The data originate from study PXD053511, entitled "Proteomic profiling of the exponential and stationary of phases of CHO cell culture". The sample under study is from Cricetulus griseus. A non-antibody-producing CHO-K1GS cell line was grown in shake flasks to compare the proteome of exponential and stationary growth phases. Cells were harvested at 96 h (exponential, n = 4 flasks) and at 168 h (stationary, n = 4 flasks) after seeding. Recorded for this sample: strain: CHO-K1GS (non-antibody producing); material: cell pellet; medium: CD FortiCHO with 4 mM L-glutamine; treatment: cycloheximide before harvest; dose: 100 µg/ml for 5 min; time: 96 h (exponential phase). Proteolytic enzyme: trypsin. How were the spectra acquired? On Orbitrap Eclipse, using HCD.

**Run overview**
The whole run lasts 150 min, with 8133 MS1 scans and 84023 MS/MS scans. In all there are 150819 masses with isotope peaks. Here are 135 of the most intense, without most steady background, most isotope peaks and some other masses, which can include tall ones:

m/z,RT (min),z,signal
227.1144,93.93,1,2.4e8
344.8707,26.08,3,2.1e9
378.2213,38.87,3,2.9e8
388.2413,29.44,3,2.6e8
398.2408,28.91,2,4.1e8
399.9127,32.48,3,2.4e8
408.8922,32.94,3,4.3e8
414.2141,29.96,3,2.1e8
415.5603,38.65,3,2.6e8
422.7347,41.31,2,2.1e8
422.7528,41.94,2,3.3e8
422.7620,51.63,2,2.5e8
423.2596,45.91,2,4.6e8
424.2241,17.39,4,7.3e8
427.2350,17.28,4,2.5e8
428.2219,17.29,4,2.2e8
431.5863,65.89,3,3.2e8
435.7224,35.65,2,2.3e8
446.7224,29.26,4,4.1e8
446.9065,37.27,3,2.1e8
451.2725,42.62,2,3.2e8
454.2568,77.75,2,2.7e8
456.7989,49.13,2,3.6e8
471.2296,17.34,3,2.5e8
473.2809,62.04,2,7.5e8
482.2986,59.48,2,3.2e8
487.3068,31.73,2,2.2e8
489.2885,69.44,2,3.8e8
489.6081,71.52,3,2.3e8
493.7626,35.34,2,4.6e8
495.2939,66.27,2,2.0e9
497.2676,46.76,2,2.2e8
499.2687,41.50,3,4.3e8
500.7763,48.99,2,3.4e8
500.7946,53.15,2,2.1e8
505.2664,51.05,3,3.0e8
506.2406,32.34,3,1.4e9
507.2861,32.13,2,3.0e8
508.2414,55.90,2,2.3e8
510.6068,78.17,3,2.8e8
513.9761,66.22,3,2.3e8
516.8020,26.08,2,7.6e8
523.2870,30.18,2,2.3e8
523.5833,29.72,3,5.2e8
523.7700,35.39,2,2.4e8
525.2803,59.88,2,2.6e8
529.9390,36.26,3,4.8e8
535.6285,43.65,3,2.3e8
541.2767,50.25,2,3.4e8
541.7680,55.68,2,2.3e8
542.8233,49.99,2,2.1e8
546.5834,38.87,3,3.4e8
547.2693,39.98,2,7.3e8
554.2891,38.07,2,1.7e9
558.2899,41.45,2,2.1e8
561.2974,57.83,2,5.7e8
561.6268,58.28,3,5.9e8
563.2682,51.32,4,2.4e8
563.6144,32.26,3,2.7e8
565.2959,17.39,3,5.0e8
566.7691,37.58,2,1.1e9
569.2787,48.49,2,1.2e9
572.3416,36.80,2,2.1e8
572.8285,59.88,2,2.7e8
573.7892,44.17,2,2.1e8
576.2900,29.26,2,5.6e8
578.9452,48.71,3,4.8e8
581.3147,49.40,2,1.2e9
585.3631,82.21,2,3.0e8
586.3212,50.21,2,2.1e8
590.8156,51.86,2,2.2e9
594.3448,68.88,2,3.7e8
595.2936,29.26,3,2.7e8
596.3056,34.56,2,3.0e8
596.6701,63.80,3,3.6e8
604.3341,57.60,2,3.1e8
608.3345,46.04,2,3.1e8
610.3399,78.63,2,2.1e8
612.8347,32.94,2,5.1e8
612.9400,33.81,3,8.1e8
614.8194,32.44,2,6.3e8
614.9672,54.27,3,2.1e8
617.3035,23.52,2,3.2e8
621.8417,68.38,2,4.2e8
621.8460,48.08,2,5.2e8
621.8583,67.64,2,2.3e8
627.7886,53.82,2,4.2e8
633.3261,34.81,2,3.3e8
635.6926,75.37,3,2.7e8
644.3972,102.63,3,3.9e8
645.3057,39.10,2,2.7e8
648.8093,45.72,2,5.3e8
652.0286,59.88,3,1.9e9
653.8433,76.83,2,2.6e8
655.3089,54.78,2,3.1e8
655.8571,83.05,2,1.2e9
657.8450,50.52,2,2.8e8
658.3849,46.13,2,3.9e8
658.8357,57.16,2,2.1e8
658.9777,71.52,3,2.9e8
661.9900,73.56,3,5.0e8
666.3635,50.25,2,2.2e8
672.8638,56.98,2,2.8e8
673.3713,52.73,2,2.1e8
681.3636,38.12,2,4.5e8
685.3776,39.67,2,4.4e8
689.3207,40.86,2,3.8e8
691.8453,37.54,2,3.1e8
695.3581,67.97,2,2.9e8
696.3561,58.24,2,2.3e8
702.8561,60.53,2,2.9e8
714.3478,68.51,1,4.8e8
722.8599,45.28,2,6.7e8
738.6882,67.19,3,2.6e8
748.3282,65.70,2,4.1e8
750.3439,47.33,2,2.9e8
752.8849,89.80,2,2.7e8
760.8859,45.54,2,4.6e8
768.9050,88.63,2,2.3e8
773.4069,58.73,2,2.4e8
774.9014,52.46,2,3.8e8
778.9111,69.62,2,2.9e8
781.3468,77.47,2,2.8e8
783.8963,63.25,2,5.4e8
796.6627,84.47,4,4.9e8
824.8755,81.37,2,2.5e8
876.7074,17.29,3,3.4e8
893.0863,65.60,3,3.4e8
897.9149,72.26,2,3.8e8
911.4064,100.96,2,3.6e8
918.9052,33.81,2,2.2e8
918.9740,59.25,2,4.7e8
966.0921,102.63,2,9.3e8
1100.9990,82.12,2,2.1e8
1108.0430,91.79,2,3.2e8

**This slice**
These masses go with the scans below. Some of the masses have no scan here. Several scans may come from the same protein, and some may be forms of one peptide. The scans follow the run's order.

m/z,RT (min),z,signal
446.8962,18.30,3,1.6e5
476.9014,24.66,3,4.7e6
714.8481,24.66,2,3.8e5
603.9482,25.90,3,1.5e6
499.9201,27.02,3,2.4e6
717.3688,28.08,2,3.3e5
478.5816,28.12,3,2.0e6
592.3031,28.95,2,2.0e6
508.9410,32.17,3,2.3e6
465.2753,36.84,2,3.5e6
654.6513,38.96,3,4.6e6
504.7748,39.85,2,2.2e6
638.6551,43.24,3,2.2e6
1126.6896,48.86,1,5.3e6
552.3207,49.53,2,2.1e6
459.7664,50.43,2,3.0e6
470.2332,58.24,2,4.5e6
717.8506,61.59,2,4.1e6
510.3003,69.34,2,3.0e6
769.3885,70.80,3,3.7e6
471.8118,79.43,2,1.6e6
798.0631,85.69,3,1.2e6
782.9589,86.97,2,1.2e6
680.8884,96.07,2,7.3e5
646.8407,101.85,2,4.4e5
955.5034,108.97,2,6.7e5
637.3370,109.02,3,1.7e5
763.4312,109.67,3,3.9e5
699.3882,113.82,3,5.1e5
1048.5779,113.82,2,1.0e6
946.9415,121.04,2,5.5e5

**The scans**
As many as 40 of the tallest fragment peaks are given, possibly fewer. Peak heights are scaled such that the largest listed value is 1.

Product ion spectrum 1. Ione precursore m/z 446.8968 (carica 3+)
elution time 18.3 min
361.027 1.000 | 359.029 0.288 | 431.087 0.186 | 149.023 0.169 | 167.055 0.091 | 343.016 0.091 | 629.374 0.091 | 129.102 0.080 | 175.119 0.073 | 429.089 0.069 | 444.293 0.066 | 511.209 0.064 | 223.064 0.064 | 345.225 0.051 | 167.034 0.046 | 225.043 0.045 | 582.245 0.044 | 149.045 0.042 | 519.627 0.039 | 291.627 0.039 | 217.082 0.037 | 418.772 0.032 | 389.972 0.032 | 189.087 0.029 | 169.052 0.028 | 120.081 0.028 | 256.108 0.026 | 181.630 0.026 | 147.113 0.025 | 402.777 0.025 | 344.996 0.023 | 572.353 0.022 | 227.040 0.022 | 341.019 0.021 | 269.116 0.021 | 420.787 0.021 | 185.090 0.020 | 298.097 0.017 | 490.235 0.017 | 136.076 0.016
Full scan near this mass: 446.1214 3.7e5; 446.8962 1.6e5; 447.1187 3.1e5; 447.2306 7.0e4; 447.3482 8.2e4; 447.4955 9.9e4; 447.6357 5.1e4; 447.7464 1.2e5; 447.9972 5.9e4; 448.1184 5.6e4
Call: HC[Carbamidomethyl]VNAQGQVAVR
Probability correct: 99%
Not ruled out: none
Assignments:
  175.119 y1
  345.225 y3
  444.293 y4
  572.353 y5
  629.374 y6
  298.097 b2
  511.209 b4
  256.108 b4++
  582.245 b5
  291.627 b5++

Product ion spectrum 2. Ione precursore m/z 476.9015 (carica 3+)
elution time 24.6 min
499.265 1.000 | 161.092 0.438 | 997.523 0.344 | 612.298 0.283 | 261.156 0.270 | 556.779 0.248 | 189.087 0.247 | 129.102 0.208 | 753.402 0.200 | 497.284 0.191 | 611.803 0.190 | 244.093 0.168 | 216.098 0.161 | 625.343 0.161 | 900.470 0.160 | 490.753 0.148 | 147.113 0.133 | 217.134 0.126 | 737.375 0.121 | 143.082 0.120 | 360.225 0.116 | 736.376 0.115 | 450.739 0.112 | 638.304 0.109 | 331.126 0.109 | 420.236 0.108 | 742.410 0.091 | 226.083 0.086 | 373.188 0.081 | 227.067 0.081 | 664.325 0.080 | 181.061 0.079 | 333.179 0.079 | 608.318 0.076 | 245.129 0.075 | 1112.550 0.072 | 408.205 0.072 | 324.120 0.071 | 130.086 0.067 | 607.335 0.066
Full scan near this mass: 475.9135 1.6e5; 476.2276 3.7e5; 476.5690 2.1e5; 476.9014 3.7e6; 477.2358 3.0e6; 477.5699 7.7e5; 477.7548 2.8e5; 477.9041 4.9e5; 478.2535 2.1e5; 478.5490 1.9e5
Call: TSQDPFQQHVNK
Probability correct: 99%
Not ruled out: none
Assignments:
  147.113 y1
  261.156 y2
  360.225 y3
  497.284 y4
  625.343 y5
  753.402 y6
  900.470 y7
  450.739 y7++
  997.523 y8
  499.265 y8++
  1112.550 y9
  556.779 y9++
  664.325 y11++
  189.087 b2
  129.102 y1-H2O
  130.086 y1-NH3
  608.318 y5-NH3
  736.376 y6-NH3
  490.753 y8-NH3++
  611.803 y10-H2O++
  612.298 y10-NH3++
  161.092 a2
  216.098 internal-SQ
  217.134 internal-PF-CO
  244.093 internal-QD
  245.129 internal-PF
  331.126 internal-SQD
  373.188 internal-PFQ
  638.304 internal-PFQQH
  737.375 internal-PFQQHV

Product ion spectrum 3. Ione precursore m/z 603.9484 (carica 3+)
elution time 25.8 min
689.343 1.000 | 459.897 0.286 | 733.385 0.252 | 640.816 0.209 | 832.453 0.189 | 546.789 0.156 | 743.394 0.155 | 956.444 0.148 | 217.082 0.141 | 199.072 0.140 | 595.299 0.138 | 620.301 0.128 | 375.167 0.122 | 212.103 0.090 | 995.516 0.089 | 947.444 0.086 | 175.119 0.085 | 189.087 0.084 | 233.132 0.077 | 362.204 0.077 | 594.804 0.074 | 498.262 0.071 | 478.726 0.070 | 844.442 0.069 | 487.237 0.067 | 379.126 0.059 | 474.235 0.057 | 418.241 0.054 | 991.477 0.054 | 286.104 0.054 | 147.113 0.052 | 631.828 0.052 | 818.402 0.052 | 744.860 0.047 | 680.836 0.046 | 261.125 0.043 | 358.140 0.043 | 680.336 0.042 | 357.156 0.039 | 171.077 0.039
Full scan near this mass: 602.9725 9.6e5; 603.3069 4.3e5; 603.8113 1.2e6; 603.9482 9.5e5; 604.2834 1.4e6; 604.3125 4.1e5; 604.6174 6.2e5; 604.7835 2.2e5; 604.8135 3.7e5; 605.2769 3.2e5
Call: ESSEPPNLPSHASDAGSK
Probability correct: 90%
Not ruled out: none
Assignments:
  147.113 y1
  362.204 y4
  956.444 y10
  478.726 y10++
  640.816 y13++
  689.343 y14++
  217.082 b2
  680.336 y14-H2O++
  680.836 y14-NH3++
  744.860 y15-H2O++
  199.072 b2-H2O
  286.104 b3-H2O
  189.087 a2
Likely co-fragmented peptide: NPYVLSDKDR [z=2] - y1 175.119, b2 212.103, b3 375.167, y3 418.241, b4 474.235, y5 620.301, y6 733.385, y7 832.453, y8 995.516

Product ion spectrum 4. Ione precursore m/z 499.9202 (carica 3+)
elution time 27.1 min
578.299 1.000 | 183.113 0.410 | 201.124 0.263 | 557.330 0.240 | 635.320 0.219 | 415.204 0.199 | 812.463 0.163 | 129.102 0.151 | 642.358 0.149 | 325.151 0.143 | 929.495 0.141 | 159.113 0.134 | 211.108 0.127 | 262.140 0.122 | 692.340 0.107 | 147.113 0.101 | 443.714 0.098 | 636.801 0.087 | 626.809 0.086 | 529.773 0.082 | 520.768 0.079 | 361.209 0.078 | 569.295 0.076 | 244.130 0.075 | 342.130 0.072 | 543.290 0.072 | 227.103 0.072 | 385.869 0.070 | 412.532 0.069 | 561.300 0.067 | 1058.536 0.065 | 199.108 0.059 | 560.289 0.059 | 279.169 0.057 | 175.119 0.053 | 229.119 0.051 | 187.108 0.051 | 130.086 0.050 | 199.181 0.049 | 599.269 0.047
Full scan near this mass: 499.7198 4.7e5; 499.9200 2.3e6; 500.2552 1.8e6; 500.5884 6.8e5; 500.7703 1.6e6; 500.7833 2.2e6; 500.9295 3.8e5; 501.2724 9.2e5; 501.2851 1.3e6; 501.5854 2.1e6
Call: EVNPEDEKPVVDK
Probability correct: 99%
Not ruled out: none
Assignments:
  147.113 y1
  262.140 y2
  361.209 y3
  557.330 y5
  279.169 y5++
  929.495 y8
  1058.536 y9
  529.773 y9++
  578.299 y10++
  385.869 y10+++
  635.320 y11++
  229.119 b2
  129.102 y1-H2O
  130.086 y1-NH3
  244.130 y2-H2O
  520.768 y9-H2O++
  569.295 y10-H2O++
  626.809 y11-NH3++
  211.108 b2-H2O
  325.151 b3-H2O
  201.124 a2
  199.108 internal-PE-CO
  227.103 internal-PE
  342.130 internal-PED
  599.269 internal-PEDEK

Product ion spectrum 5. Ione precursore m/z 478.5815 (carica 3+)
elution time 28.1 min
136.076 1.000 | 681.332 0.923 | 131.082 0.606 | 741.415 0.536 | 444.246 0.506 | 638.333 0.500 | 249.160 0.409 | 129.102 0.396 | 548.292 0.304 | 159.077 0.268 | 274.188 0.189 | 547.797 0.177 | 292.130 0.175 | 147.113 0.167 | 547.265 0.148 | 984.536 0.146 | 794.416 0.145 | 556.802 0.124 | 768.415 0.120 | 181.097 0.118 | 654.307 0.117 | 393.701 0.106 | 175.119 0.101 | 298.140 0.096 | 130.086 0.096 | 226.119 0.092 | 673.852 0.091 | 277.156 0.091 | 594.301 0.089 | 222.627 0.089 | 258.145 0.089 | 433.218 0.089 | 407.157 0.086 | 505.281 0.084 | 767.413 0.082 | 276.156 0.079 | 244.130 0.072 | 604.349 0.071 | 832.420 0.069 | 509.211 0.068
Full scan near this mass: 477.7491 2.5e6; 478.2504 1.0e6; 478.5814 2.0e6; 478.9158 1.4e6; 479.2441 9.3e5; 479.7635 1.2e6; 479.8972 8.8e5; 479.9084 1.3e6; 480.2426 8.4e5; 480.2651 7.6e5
Call: SAYQDKPSLPAEK
Probability correct: 99%
Not ruled out: none
Assignments:
  147.113 y1
  276.156 y2
  444.246 y4
  222.627 y4++
  741.415 y7
  984.536 y9
  556.802 y10++
  638.333 y11++
  673.852 y12++
  159.077 b2
  129.102 y1-H2O
  130.086 y1-NH3
  258.145 y2-H2O
  547.797 y10-H2O++
  548.292 y10-NH3++
  131.082 a2
  244.130 internal-DK
  292.130 internal-YQ
  298.140 internal-PAE
  407.157 internal-YQD
  136.076 Imm-Y

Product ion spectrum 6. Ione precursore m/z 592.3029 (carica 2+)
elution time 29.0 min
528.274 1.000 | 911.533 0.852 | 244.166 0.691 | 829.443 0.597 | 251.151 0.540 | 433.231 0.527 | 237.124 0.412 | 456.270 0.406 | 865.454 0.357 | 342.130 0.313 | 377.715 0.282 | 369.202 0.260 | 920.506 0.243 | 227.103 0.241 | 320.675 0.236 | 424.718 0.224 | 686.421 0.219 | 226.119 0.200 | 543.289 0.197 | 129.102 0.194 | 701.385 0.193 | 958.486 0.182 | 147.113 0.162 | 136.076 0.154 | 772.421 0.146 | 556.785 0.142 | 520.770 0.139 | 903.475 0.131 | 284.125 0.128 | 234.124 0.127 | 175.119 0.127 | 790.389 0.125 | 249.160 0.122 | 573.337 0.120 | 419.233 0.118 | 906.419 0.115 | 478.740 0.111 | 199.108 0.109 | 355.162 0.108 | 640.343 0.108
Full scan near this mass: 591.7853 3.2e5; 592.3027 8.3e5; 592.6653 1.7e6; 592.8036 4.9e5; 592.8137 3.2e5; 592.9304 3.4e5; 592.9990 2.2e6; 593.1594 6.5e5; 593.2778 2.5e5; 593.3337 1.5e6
Call: AGPEGASQEIPK
Probability correct: 99%
Not ruled out: none
Assignments:
  147.113 y1
  244.166 y2
  701.385 y6
  772.421 y7
  829.443 y8
  958.486 y9
  528.274 y10++
  556.785 y11++
  226.119 b3
  355.162 b4
  129.102 y1-H2O
  284.125 internal-GPE
Likely co-fragmented peptide: RKEEPPQPQLANGALK [z=3] - b4 543.289, y6 573.337, b5 640.343, y7 686.421, b7 865.454, y9 911.533

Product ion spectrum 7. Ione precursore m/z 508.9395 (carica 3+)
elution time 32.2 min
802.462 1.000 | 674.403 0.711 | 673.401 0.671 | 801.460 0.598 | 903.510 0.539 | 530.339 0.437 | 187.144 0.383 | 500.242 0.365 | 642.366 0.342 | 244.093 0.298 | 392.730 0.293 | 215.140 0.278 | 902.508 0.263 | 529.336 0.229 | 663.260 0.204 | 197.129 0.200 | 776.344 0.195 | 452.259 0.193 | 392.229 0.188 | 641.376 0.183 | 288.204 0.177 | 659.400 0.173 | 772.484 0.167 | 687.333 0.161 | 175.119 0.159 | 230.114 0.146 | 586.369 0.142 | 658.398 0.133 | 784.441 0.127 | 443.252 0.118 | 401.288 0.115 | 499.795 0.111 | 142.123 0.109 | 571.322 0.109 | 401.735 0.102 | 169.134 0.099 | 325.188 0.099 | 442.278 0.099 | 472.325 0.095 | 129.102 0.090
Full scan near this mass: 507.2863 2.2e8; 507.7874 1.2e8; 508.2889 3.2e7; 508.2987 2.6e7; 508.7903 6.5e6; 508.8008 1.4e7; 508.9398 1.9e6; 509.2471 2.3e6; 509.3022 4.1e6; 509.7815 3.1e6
Call: SKDTSPAPVAEAVPR
Probability correct: 90%
Not ruled out: none
Assignments:
  175.119 y1
  442.278 y4
  571.322 y5
  687.333 b7
Likely co-fragmented peptide: ITQSNAILR [z=2] - b2 215.140, y2 288.204, y3 401.288, y4 472.325, y5 586.369, y6 673.401, y7 801.460, y8 902.508

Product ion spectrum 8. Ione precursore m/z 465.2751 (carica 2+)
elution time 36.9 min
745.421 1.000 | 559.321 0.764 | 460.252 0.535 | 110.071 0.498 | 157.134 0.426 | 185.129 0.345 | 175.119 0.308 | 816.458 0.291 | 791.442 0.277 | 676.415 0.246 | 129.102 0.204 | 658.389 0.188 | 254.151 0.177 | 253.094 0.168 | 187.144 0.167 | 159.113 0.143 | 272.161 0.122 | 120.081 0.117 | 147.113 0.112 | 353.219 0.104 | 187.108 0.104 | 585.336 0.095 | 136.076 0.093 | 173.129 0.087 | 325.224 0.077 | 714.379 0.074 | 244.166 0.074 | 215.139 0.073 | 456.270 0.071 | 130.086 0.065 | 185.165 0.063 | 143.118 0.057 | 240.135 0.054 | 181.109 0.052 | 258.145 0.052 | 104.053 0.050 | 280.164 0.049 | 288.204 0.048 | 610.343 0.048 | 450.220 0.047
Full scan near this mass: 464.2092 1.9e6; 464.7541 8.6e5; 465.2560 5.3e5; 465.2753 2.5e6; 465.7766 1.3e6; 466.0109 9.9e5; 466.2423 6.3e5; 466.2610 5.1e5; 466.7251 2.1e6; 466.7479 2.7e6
Call: LASVVGVER
Probability correct: 99%
Not ruled out: none
Assignments:
  175.119 y1
  460.252 y4
  559.321 y5
  280.164 y5++
  658.389 y6
  745.421 y7
  816.458 y8
  185.129 b2
  272.161 b3
  254.151 b3-H2O
  353.219 b4-H2O
  157.134 a2
  244.166 a3
  456.270 prec-H2O++
  159.113 internal-SV-CO
  187.108 internal-SV
  240.135 internal-ASV-H2O
  258.145 internal-ASV

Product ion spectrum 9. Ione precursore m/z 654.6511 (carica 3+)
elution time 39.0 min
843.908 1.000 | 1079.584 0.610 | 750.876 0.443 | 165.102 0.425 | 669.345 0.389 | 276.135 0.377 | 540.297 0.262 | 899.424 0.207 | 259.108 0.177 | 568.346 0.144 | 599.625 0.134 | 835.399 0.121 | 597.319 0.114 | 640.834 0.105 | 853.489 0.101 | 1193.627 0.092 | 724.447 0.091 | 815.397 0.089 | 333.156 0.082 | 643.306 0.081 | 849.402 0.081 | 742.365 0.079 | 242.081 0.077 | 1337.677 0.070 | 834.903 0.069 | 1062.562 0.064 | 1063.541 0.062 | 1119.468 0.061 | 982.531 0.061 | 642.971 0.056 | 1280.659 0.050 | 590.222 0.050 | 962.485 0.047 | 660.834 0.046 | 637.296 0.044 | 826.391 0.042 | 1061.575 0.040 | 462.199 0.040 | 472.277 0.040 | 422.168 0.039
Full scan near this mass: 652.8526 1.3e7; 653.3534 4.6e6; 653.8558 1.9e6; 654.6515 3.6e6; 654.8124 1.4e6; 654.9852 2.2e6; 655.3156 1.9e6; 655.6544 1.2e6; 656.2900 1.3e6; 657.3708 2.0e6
Call: FQGEYGSNPEERPPNLK
Probability correct: 99%
Not ruled out: none
Assignments:
  568.346 y5
  724.447 y6
  853.489 y7
  982.531 y8
  1079.584 y9
  540.297 y9++
  1193.627 y10
  597.319 y10++
  1280.659 y11
  640.834 y11++
  1337.677 y12
  669.345 y12++
  750.876 y13++
  815.397 y14++
  843.908 y15++
  276.135 b2
  333.156 b3
  462.199 b4
  1061.575 y9-H2O
  1062.562 y9-NH3
  660.834 y12-NH3++
  742.365 y13-NH3++
  834.903 y15-H2O++
  835.399 y15-NH3++
  259.108 b2-NH3
  422.168 internal-YGSN

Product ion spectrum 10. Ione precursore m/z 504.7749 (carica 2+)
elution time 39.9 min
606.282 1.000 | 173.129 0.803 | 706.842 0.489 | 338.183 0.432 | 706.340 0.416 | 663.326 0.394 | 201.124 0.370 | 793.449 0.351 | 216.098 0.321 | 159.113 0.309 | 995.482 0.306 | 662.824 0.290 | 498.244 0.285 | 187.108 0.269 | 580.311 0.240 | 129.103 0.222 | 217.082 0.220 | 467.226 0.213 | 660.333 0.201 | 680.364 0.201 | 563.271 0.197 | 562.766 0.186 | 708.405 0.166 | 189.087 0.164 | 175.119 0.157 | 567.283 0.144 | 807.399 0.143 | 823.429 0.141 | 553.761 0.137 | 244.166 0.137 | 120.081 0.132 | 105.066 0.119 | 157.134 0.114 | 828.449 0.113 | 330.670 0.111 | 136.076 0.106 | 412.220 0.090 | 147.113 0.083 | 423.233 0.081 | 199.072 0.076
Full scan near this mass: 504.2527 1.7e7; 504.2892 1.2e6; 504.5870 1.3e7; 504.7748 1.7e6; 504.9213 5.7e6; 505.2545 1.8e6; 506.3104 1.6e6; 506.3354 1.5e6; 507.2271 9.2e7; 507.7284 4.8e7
Call: SQLLSTMTK
Probability correct: 99%
Not ruled out: none
Assignments:
  147.113 y1
  567.283 y5
  680.364 y6
  793.449 y7
  216.098 b2
  129.103 y1-H2O
  199.072 b2-NH3
Likely co-fragmented peptide: VSISEGDDKIEYR [z=3] - y1 175.119, b2 187.108, y2 338.183, y3 467.226, y4 580.311, y5 708.405, y6 823.429, y8 995.482

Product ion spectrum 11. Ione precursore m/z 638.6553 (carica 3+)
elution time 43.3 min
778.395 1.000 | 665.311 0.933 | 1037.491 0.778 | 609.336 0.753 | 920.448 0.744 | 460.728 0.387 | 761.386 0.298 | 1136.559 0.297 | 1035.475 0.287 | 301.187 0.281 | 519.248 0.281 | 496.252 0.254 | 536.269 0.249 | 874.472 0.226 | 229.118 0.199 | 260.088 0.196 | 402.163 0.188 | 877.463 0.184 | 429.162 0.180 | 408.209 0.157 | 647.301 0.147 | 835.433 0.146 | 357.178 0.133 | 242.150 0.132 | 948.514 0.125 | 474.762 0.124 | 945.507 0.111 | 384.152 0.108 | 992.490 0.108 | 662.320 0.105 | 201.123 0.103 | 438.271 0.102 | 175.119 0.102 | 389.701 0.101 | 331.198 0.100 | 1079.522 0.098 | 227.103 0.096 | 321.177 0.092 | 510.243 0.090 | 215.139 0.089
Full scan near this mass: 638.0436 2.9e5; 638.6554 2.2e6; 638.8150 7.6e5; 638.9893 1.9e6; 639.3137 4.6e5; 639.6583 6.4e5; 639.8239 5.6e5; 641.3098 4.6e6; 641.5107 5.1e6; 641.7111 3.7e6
Call: TGTHVLPESDVIEQSSSK
Probability correct: 99%
Not ruled out: none
Assignments:
  321.177 y3
  408.209 y4
  536.269 y5
  665.311 y6
  778.395 y7
  389.701 y7++
  877.463 y8
  992.490 y9
  1079.522 y10
  496.252 b5
  609.336 b6
  835.433 b8
  1037.491 b10
  519.248 b10++
  1136.559 b11
  647.301 y6-H2O
  510.243 b10-H2O++
  227.103 internal-PE
  429.162 internal-PESD

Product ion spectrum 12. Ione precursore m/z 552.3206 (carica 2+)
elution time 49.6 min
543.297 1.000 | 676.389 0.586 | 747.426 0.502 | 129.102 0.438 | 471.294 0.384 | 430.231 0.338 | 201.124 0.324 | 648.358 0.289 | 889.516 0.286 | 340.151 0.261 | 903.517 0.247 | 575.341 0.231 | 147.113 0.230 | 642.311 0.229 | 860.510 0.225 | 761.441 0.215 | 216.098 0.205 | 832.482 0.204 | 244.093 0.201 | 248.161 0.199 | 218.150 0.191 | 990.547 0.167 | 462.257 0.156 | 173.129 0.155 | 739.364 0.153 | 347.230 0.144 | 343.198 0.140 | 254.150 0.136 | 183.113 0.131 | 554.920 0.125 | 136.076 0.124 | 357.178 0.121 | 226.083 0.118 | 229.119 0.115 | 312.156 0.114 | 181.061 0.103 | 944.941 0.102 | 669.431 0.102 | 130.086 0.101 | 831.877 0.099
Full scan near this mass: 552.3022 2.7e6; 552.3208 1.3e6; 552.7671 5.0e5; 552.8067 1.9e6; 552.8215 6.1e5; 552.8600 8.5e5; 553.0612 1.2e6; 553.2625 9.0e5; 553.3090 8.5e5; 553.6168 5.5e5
Call: LSAAISEVVSK
Probability correct: 99%
Not ruled out: none
Assignments:
  147.113 y1
  648.358 y6
  761.441 y7
  832.482 y8
  903.517 y9
  990.547 y10
  201.124 b2
  343.198 b4
  129.102 y1-H2O
  130.086 y1-NH3
  183.113 b2-H2O
  254.150 b3-H2O
  173.129 a2
Likely co-fragmented peptide: QDLATLDVTK [z=2] - b2 244.093, y2 248.161, y3 347.230, b3 357.178, y4 462.257, y5 575.341, y6 676.389, y7 747.426, y8 860.510

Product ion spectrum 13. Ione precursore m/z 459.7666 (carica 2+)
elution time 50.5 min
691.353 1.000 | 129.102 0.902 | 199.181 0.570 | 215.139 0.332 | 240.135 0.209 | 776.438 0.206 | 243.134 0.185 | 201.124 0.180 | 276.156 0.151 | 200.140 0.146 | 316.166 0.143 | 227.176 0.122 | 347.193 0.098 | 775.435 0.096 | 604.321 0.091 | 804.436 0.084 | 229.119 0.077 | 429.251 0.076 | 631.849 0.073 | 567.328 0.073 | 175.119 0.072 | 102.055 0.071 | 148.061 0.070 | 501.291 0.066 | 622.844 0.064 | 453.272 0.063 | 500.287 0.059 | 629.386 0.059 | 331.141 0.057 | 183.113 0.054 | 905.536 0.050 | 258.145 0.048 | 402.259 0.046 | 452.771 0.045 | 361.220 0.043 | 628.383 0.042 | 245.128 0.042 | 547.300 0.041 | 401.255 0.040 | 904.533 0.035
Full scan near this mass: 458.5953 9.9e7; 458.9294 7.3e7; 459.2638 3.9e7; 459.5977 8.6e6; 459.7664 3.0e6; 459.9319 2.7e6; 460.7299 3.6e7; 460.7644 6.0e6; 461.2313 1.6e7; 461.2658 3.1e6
Call: no confident match

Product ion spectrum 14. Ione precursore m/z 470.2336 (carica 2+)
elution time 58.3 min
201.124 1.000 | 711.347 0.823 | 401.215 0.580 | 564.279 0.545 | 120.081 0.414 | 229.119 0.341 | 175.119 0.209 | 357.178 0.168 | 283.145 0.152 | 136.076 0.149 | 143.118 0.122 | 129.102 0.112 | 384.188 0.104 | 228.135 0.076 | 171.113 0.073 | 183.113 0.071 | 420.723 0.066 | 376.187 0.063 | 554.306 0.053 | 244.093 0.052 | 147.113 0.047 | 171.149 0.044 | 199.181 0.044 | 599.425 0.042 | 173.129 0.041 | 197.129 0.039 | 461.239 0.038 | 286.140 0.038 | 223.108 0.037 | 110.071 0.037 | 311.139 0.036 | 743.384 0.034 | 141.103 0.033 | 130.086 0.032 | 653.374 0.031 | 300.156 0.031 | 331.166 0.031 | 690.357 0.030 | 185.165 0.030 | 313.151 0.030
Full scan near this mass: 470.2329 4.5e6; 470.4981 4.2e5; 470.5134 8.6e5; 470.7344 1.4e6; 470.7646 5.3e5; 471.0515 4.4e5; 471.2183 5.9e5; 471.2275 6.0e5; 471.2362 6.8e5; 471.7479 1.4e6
Call: DLFYPER
Probability correct: 95%
Not ruled out: none
Assignments:
  175.119 y1
  401.215 y3
  564.279 y4
  711.347 y5
  229.119 b2
  376.187 b3
  384.188 y3-NH3
  201.124 a2
  283.145 internal-FY-CO
  311.139 internal-FY
  120.081 Imm-F
  136.076 Imm-Y

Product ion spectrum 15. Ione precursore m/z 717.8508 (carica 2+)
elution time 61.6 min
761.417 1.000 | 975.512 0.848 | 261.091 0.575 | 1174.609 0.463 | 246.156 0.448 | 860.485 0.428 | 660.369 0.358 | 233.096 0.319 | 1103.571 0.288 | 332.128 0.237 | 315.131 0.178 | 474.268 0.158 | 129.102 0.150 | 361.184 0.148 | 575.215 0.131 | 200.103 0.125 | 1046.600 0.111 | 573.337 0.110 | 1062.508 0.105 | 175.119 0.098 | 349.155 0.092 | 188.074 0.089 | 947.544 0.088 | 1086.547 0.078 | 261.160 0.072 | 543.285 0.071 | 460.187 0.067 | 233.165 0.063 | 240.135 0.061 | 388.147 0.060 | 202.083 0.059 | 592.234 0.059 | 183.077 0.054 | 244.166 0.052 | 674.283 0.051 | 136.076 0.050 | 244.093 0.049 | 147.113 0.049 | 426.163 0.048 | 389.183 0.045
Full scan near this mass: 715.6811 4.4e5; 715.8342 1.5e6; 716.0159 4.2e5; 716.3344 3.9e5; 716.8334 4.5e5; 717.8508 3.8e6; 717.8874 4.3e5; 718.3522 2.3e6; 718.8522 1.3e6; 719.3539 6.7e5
Call: MEAQDVTSVIDAR
Probability correct: 99%
Not ruled out: none
Assignments:
  175.119 y1
  246.156 y2
  361.184 y3
  474.268 y4
  573.337 y5
  660.369 y6
  761.417 y7
  860.485 y8
  975.512 y9
  1103.571 y10
  1174.609 y11
  261.091 b2
  332.128 b3
  460.187 b4
  575.215 b5
  674.283 b6
  1086.547 y10-NH3
  543.285 y10-H2O++
  233.096 a2
  200.103 internal-AQ
  244.093 internal-QD
  315.131 internal-AQD

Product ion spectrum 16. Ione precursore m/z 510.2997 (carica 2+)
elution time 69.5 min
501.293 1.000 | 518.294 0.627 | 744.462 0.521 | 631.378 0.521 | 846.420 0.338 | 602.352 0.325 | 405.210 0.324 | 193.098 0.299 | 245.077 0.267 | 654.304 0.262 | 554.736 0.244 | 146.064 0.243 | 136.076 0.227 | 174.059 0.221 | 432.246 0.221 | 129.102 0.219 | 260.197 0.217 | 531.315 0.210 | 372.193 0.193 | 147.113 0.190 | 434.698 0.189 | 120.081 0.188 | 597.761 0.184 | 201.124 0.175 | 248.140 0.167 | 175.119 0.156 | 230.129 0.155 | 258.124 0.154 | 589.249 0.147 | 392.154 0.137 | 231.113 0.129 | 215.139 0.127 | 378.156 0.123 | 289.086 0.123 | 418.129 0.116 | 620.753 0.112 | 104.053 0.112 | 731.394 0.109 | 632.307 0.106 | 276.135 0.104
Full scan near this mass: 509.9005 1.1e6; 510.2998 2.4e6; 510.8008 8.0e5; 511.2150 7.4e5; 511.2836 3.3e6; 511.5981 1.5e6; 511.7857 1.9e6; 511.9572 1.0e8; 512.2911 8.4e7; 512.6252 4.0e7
Call: QFLLLTER
Probability correct: 99%
Not ruled out: none
Assignments:
  175.119 y1
  405.210 y3
  518.294 y4
  631.378 y5
  744.462 y6
  276.135 b2
  258.124 b2-H2O
  372.193 b3-NH3
  248.140 a2
  501.293 prec-H2O++
  215.139 internal-LT
  120.081 Imm-F

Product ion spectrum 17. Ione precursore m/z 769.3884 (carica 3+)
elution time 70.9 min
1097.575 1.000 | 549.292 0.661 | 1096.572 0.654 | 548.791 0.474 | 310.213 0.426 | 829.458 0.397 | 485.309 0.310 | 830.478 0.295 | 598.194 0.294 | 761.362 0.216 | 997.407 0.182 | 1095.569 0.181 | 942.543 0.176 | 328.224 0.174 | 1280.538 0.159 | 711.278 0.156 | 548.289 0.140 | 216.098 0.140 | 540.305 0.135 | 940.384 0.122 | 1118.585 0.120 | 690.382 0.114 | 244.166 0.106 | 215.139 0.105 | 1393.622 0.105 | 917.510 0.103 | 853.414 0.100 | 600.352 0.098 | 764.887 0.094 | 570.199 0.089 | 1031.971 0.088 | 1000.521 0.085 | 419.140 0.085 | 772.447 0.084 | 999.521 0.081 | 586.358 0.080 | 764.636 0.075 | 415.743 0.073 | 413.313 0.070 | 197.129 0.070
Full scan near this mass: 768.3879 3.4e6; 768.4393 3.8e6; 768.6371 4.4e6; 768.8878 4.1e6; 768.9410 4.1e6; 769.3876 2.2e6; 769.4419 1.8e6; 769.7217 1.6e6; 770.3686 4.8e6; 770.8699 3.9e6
Call: TNSQFLSGPQQSNSPFTPLQK
Probability correct: 90%
Not ruled out: none
Assignments:
  485.309 y4
  586.358 y5
  830.478 y7
  415.743 y7++
  917.510 y8
  1118.585 y10
  764.887 y14++
  216.098 b2

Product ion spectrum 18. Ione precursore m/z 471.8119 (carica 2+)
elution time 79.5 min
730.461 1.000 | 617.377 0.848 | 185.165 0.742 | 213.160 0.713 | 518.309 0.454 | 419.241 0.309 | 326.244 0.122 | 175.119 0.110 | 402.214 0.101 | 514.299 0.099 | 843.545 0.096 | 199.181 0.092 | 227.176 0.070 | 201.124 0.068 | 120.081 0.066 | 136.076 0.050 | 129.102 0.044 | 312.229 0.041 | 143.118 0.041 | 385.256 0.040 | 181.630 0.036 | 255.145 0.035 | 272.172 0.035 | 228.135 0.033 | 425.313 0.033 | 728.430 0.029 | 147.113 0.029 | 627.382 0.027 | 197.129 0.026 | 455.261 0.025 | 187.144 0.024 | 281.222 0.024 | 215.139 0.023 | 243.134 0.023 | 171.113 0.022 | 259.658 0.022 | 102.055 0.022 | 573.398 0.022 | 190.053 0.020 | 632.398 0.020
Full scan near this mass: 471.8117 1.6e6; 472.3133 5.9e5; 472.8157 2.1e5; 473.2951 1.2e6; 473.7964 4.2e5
Call: VLIVVPFR
Probability correct: 98%
Not ruled out: none
Assignments:
  175.119 y1
  419.241 y3
  518.309 y4
  259.658 y4++
  617.377 y5
  730.461 y6
  843.545 y7
  213.160 b2
  326.244 b3
  425.313 b4
  402.214 y3-NH3
  185.165 a2
  197.129 internal-VP
  199.181 internal-LI-CO
  227.176 internal-LI
  312.229 internal-IVV
  120.081 Imm-F

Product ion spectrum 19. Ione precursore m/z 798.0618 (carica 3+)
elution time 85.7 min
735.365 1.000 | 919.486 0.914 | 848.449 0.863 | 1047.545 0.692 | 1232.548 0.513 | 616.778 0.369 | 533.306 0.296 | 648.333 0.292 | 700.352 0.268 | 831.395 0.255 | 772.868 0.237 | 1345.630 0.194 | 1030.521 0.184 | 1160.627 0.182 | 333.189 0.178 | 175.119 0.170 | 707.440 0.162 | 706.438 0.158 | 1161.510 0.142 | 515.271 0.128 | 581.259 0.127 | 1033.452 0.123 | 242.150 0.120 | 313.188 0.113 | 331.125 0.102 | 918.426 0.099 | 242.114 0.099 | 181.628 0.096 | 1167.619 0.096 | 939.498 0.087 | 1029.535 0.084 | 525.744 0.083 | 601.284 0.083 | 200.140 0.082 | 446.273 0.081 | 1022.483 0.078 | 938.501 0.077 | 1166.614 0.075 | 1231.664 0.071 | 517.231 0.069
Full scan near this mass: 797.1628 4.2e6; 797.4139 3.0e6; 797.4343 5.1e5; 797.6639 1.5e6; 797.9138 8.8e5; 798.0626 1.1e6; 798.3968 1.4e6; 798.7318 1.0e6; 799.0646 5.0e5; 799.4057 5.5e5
Call: KVEEDVMSDQALQALSDSLGTR
Probability correct: 99%
Not ruled out: none
Assignments:
  175.119 y1
  333.189 y3
  446.273 y4
  533.306 y5
  648.333 y6
  735.365 y7
  848.449 y8
  919.486 y9
  1047.545 y10
  1160.627 y11
  1231.664 y12
  601.284 b5
  700.352 b6
  831.395 b7
  918.426 b8
  1033.452 b9
  517.231 b9++
  1161.510 b10
  581.259 b10++
  1232.548 b11
  616.778 b11++
  1345.630 b12
  772.868 b14++
  1029.535 y10-H2O
  1030.521 y10-NH3
  515.271 y10-H2O++
  242.150 internal-LQ
  313.188 internal-QAL
  331.125 internal-SDQ

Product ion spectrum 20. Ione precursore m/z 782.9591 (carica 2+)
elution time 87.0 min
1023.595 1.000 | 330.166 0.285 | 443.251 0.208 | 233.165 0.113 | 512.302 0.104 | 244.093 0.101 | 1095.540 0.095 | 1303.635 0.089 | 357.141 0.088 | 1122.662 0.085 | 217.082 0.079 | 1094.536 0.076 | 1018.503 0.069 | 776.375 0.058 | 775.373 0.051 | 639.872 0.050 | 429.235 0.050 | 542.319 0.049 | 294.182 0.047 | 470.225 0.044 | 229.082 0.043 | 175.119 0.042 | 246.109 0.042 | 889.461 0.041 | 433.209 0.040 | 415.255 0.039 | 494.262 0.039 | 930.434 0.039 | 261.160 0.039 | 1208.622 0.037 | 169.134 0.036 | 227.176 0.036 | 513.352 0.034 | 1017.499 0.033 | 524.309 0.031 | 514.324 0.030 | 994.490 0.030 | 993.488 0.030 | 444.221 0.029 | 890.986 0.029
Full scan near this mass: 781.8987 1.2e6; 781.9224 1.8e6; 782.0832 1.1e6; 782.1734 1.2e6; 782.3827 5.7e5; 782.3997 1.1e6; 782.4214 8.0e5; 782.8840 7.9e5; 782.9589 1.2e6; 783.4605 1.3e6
Call: SELLVPGSQLVLGPR
Probability correct: 90%
Not ruled out: none
Assignments:
  175.119 y1
  1023.595 y10
  512.302 y10++
  1122.662 y11
  217.082 b2
  330.166 b3
  443.251 b4
  542.319 b5
  524.309 b5-H2O
  415.255 a4
  514.324 a5
  227.176 internal-LL

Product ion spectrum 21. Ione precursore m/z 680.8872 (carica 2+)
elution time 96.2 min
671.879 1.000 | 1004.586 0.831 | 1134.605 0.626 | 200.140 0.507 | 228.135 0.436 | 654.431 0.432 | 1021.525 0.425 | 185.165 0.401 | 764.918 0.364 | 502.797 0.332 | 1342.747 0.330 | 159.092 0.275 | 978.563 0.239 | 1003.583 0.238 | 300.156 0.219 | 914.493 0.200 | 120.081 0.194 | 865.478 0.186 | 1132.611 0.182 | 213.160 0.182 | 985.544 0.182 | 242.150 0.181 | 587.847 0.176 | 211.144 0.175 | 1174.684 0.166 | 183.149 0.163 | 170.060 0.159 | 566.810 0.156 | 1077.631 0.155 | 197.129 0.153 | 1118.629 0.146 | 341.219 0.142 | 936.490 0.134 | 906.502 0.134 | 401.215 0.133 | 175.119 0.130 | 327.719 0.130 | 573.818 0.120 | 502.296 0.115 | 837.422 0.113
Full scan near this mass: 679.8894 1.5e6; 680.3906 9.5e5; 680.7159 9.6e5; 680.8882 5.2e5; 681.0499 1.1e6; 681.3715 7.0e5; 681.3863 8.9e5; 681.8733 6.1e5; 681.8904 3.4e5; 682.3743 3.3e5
Call: WPVLGQLVFSSK
Probability correct: 90%
Not ruled out: none
Assignments:
  865.478 y8
  978.563 y9
  1077.631 y10
  1174.684 y11
  587.847 y11++
  671.879 prec-H2O++
  341.219 internal-QLV
  120.081 Imm-F
  159.092 Imm-W
Likely co-fragmented peptide: VLGELWPLFGGQLTKPER [z=3] - y1 175.119, b2 213.160, y3 401.215, y9 985.544, y10 1132.611, y12 1342.747

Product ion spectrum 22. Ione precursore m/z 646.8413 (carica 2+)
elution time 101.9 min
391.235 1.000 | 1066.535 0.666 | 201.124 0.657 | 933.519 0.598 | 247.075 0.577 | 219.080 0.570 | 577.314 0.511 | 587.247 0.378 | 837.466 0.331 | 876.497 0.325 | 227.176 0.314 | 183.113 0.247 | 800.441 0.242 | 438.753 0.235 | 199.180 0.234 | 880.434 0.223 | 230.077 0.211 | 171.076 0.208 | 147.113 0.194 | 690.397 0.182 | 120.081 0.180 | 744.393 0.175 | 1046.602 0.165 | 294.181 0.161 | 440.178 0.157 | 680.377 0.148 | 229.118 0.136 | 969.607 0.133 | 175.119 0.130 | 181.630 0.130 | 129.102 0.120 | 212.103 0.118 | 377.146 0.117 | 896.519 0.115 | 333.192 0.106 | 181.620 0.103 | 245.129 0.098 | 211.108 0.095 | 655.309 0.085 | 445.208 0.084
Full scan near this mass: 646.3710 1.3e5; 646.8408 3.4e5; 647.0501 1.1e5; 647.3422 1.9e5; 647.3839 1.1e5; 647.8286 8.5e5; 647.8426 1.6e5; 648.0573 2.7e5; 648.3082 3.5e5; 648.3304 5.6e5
Call: DMLGPVTFVWK
Probability correct: 99%
Not ruled out: none
Assignments:
  147.113 y1
  333.192 y2
  680.377 y5
  876.497 y7
  438.753 y7++
  933.519 y8
  1046.602 y9
  247.075 b2
  129.102 y1-H2O
  219.080 a2
  120.081 Imm-F

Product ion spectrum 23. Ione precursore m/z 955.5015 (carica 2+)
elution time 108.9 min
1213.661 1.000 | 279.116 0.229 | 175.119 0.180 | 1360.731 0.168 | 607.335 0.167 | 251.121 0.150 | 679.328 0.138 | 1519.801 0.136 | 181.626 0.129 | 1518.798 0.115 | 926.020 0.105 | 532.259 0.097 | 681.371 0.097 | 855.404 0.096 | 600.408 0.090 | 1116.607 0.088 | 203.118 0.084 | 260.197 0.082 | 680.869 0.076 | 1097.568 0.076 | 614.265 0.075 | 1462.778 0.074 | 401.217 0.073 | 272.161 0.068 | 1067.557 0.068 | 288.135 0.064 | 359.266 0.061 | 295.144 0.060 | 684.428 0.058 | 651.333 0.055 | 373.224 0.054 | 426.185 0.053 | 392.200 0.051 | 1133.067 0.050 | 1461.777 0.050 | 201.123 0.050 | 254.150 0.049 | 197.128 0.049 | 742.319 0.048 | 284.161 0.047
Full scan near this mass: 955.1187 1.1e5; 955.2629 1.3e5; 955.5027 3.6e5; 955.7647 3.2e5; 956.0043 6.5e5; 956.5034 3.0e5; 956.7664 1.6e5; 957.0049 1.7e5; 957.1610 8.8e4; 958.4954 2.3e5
Call: FMLGTFPGC[Carbamidomethyl]LADQIVLK
Probability correct: 99%
Not ruled out: none
Assignments:
  260.197 y2
  359.266 y3
  600.408 y5
  1116.607 y10
  1213.661 y11
  607.335 y11++
  1360.731 y12
  680.869 y12++
  1461.777 y13
  1518.798 y14
  279.116 b2
  392.200 b3
  532.259 b5-H2O
  679.328 b6-H2O
  251.121 a2
  254.150 internal-LGT-H2O
  272.161 internal-LGT
  614.265 internal-PGC[Carbamidomethyl]LAD
  681.371 y12++ isotope
  1462.778 y13 isotope
  1519.801 y14 isotope

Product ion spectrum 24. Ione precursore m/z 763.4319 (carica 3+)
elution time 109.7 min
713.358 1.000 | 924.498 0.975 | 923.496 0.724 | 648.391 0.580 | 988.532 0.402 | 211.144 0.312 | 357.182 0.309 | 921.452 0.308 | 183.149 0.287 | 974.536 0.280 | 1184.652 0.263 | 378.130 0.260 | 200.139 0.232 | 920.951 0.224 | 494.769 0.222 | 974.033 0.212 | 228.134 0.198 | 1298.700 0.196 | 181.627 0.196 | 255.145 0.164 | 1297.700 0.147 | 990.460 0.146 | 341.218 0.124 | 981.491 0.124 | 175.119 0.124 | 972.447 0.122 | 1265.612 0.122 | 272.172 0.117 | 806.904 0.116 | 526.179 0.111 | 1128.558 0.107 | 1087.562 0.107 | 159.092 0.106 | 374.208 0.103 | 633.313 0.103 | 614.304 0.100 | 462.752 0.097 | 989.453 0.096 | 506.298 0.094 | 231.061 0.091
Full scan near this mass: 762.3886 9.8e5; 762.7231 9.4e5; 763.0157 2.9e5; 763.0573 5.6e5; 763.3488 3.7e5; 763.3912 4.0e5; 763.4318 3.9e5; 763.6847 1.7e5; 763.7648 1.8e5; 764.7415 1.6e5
Call: no confident match

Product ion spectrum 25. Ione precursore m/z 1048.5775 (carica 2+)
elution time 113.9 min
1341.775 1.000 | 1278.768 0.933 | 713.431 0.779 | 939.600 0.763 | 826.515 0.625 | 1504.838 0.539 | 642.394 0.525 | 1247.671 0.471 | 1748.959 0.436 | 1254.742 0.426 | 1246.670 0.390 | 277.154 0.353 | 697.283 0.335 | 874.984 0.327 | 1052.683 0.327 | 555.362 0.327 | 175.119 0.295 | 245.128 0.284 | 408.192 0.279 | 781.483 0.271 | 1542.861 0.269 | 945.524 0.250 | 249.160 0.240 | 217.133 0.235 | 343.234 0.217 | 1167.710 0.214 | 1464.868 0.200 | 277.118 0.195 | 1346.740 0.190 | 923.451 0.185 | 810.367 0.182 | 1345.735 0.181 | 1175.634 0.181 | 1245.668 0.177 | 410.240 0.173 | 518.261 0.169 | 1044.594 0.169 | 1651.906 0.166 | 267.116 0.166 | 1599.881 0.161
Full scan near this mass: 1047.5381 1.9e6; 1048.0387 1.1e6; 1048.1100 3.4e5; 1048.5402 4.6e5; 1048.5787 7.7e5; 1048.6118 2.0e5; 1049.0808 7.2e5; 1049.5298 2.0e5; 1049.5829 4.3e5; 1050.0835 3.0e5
Call: LYAPFYSSDILIASPLGLR
Probability correct: 99%
Not ruled out: none
Assignments:
  175.119 y1
  555.362 y5
  642.394 y6
  713.431 y7
  826.515 y8
  939.600 y9
  1052.683 y10
  1167.710 y11
  1254.742 y12
  1341.775 y13
  1504.838 y14
  1651.906 y15
  1748.959 y16
  874.984 y16++
  277.154 b2
  249.160 a2
  217.133 internal-PF-CO
  245.128 internal-PF
  408.192 internal-PFY
  697.283 internal-PFYSSD

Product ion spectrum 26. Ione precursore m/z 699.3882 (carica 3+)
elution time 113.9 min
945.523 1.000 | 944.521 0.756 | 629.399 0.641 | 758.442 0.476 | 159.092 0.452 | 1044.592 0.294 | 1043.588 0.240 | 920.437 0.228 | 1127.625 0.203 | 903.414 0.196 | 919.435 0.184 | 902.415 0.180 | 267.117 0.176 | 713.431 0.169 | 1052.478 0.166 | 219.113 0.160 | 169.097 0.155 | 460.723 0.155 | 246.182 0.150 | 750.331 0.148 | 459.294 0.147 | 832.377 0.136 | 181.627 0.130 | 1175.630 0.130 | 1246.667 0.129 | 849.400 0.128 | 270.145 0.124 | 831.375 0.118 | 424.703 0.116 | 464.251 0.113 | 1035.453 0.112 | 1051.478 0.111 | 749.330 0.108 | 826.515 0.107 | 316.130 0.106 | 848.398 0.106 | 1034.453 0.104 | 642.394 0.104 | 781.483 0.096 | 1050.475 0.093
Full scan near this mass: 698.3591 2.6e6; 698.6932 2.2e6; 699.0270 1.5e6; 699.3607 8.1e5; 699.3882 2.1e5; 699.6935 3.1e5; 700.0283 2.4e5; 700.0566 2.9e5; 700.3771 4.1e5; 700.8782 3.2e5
Same neutral mass as scan 25, at another charge and at about the same time. Shared peaks include that scan's y6, y7 and y8.
Call: LYAPFYSSDILIASPLGLR
Probability correct: 60%
Not ruled out: none
Assignments:
  642.394 y6
  713.431 y7
  826.515 y8
Likely co-fragmented peptide: YMNSGPVVAMVWEGLNVVK [z=3] - y2 246.182, y4 459.294, y6 629.399, b7 749.330, y7 758.442, b8 848.398, b9 919.435, y8 944.521, y9 1043.588, b10 1050.475

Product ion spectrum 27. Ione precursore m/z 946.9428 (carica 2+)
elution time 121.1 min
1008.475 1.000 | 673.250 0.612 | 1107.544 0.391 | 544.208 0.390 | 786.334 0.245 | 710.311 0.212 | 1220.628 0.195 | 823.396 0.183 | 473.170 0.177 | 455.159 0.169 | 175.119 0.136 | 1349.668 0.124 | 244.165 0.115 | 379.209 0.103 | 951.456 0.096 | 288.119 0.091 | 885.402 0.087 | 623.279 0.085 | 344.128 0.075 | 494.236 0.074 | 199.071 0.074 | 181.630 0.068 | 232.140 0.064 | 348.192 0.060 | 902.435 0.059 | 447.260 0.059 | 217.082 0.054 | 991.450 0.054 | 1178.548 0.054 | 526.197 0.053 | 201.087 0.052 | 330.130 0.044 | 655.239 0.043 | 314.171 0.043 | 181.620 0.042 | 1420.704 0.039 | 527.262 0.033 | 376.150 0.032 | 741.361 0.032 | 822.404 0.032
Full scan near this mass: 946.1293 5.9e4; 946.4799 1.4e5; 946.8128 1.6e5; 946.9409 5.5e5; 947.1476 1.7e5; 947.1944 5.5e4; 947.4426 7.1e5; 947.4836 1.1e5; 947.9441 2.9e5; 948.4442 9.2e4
Call: C[Pyro-carbamidomethyl]LSEAELVGQLSEDFGR
Probability correct: 70%
Not ruled out: none
Assignments:
  175.119 y1
  232.140 y2
  379.209 y3
  494.236 y4
  623.279 y5
  710.311 y6
  823.396 y7
  951.456 y8
  1008.475 y9
  1107.544 y10
  1220.628 y11
  1349.668 y12
  1420.704 y13
  344.128 b3
  473.170 b4
  544.208 b5
  673.250 b6
  786.334 b7
  885.402 b8
  991.450 y9-NH3
  455.159 b4-H2O
  526.197 b5-H2O
  655.239 b6-H2O
  199.071 internal-SE-H2O
  201.087 internal-EA
  217.082 internal-SE
  288.119 internal-SEA
  314.171 internal-AEL
  330.130 internal-EAE

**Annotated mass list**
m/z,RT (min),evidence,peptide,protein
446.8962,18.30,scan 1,HC[Carbamidomethyl]VNAQGQVAVR,Utp25
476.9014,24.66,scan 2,TSQDPFQQHVNK,Utp25
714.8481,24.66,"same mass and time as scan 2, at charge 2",TSQDPFQQHVNK,Utp25
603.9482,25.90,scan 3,ESSEPPNLPSHASDAGSK,Cast
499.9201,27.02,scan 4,EVNPEDEKPVVDK,Cast
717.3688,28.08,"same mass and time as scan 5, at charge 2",SAYQDKPSLPAEK,Cast
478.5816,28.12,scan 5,SAYQDKPSLPAEK,Cast
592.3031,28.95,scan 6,AGPEGASQEIPK,Pop1
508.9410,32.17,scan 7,SKDTSPAPVAEAVPR,Cast
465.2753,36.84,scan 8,LASVVGVER,Utp25
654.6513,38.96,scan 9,FQGEYGSNPEERPPNLK,Utp25
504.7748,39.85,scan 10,SQLLSTMTK,Utp25
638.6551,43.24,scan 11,TGTHVLPESDVIEQSSSK,Pop1
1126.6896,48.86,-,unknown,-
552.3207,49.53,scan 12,LSAAISEVVSK,Cast
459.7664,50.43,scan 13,unknown,-
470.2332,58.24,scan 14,DLFYPER,Utp25
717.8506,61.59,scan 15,MEAQDVTSVIDAR,Utp25
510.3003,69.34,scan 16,QFLLLTER,Utp25
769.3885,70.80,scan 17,TNSQFLSGPQQSNSPFTPLQK,Utp25
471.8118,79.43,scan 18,VLIVVPFR,Utp25
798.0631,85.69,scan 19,KVEEDVMSDQALQALSDSLGTR,Cast
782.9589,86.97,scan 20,SELLVPGSQLVLGPR,Pop1
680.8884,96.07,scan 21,WPVLGQLVFSSK,Utp25
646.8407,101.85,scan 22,DMLGPVTFVWK,Pop1
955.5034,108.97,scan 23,FMLGTFPGC[Carbamidomethyl]LADQIVLK,"28S ribosomal protein S24, mitochondrial (G3HM95)"
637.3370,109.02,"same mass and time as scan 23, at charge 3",FMLGTFPGC[Carbamidomethyl]LADQIVLK,"28S ribosomal protein S24, mitochondrial (G3HM95)"
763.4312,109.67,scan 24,unknown,-
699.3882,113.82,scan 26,LYAPFYSSDILIASPLGLR (uncertain),"Utp25, if the peptide is right"
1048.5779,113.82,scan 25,LYAPFYSSDILIASPLGLR,Utp25
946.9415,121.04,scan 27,C[Pyro-carbamidomethyl]LSEAELVGQLSEDFGR (uncertain),"Cast, if the peptide is right"

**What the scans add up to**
- Scans 1, 2, 8, 9, 10, 14, 15, 16, 17, 18, 21 and 25: 12 peptides of U3 small nucleolar RNA-associated protein 25 homolog (Utp25, A0A8C2QLE2). These scans cover residues 10-18, 183-194, 216-227, 258-278, 289-295, 353-360, 390-406, 436-454, 547-558, 580-592, 661-668 and 727-735 of its 754 residues. Scan 26 may belong here too.
- Scans 3, 4, 5, 7, 12 and 19: 6 peptides of Calpastatin (Cast, A0A9J7FIS5). These scans cover residues 140-157, 363-384, 462-474, 478-492, 527-539 and 617-627 of its 791 residues. Scan 27 may belong here too.
- Scans 6, 11, 20 and 22: 4 peptides of Ribonucleases P/MRP protein subunit POP1 isoform X2 (Pop1, A0A9J7KD65). These scans cover residues 101-118, 129-140, 343-353 and 617-631 of its 1048 residues.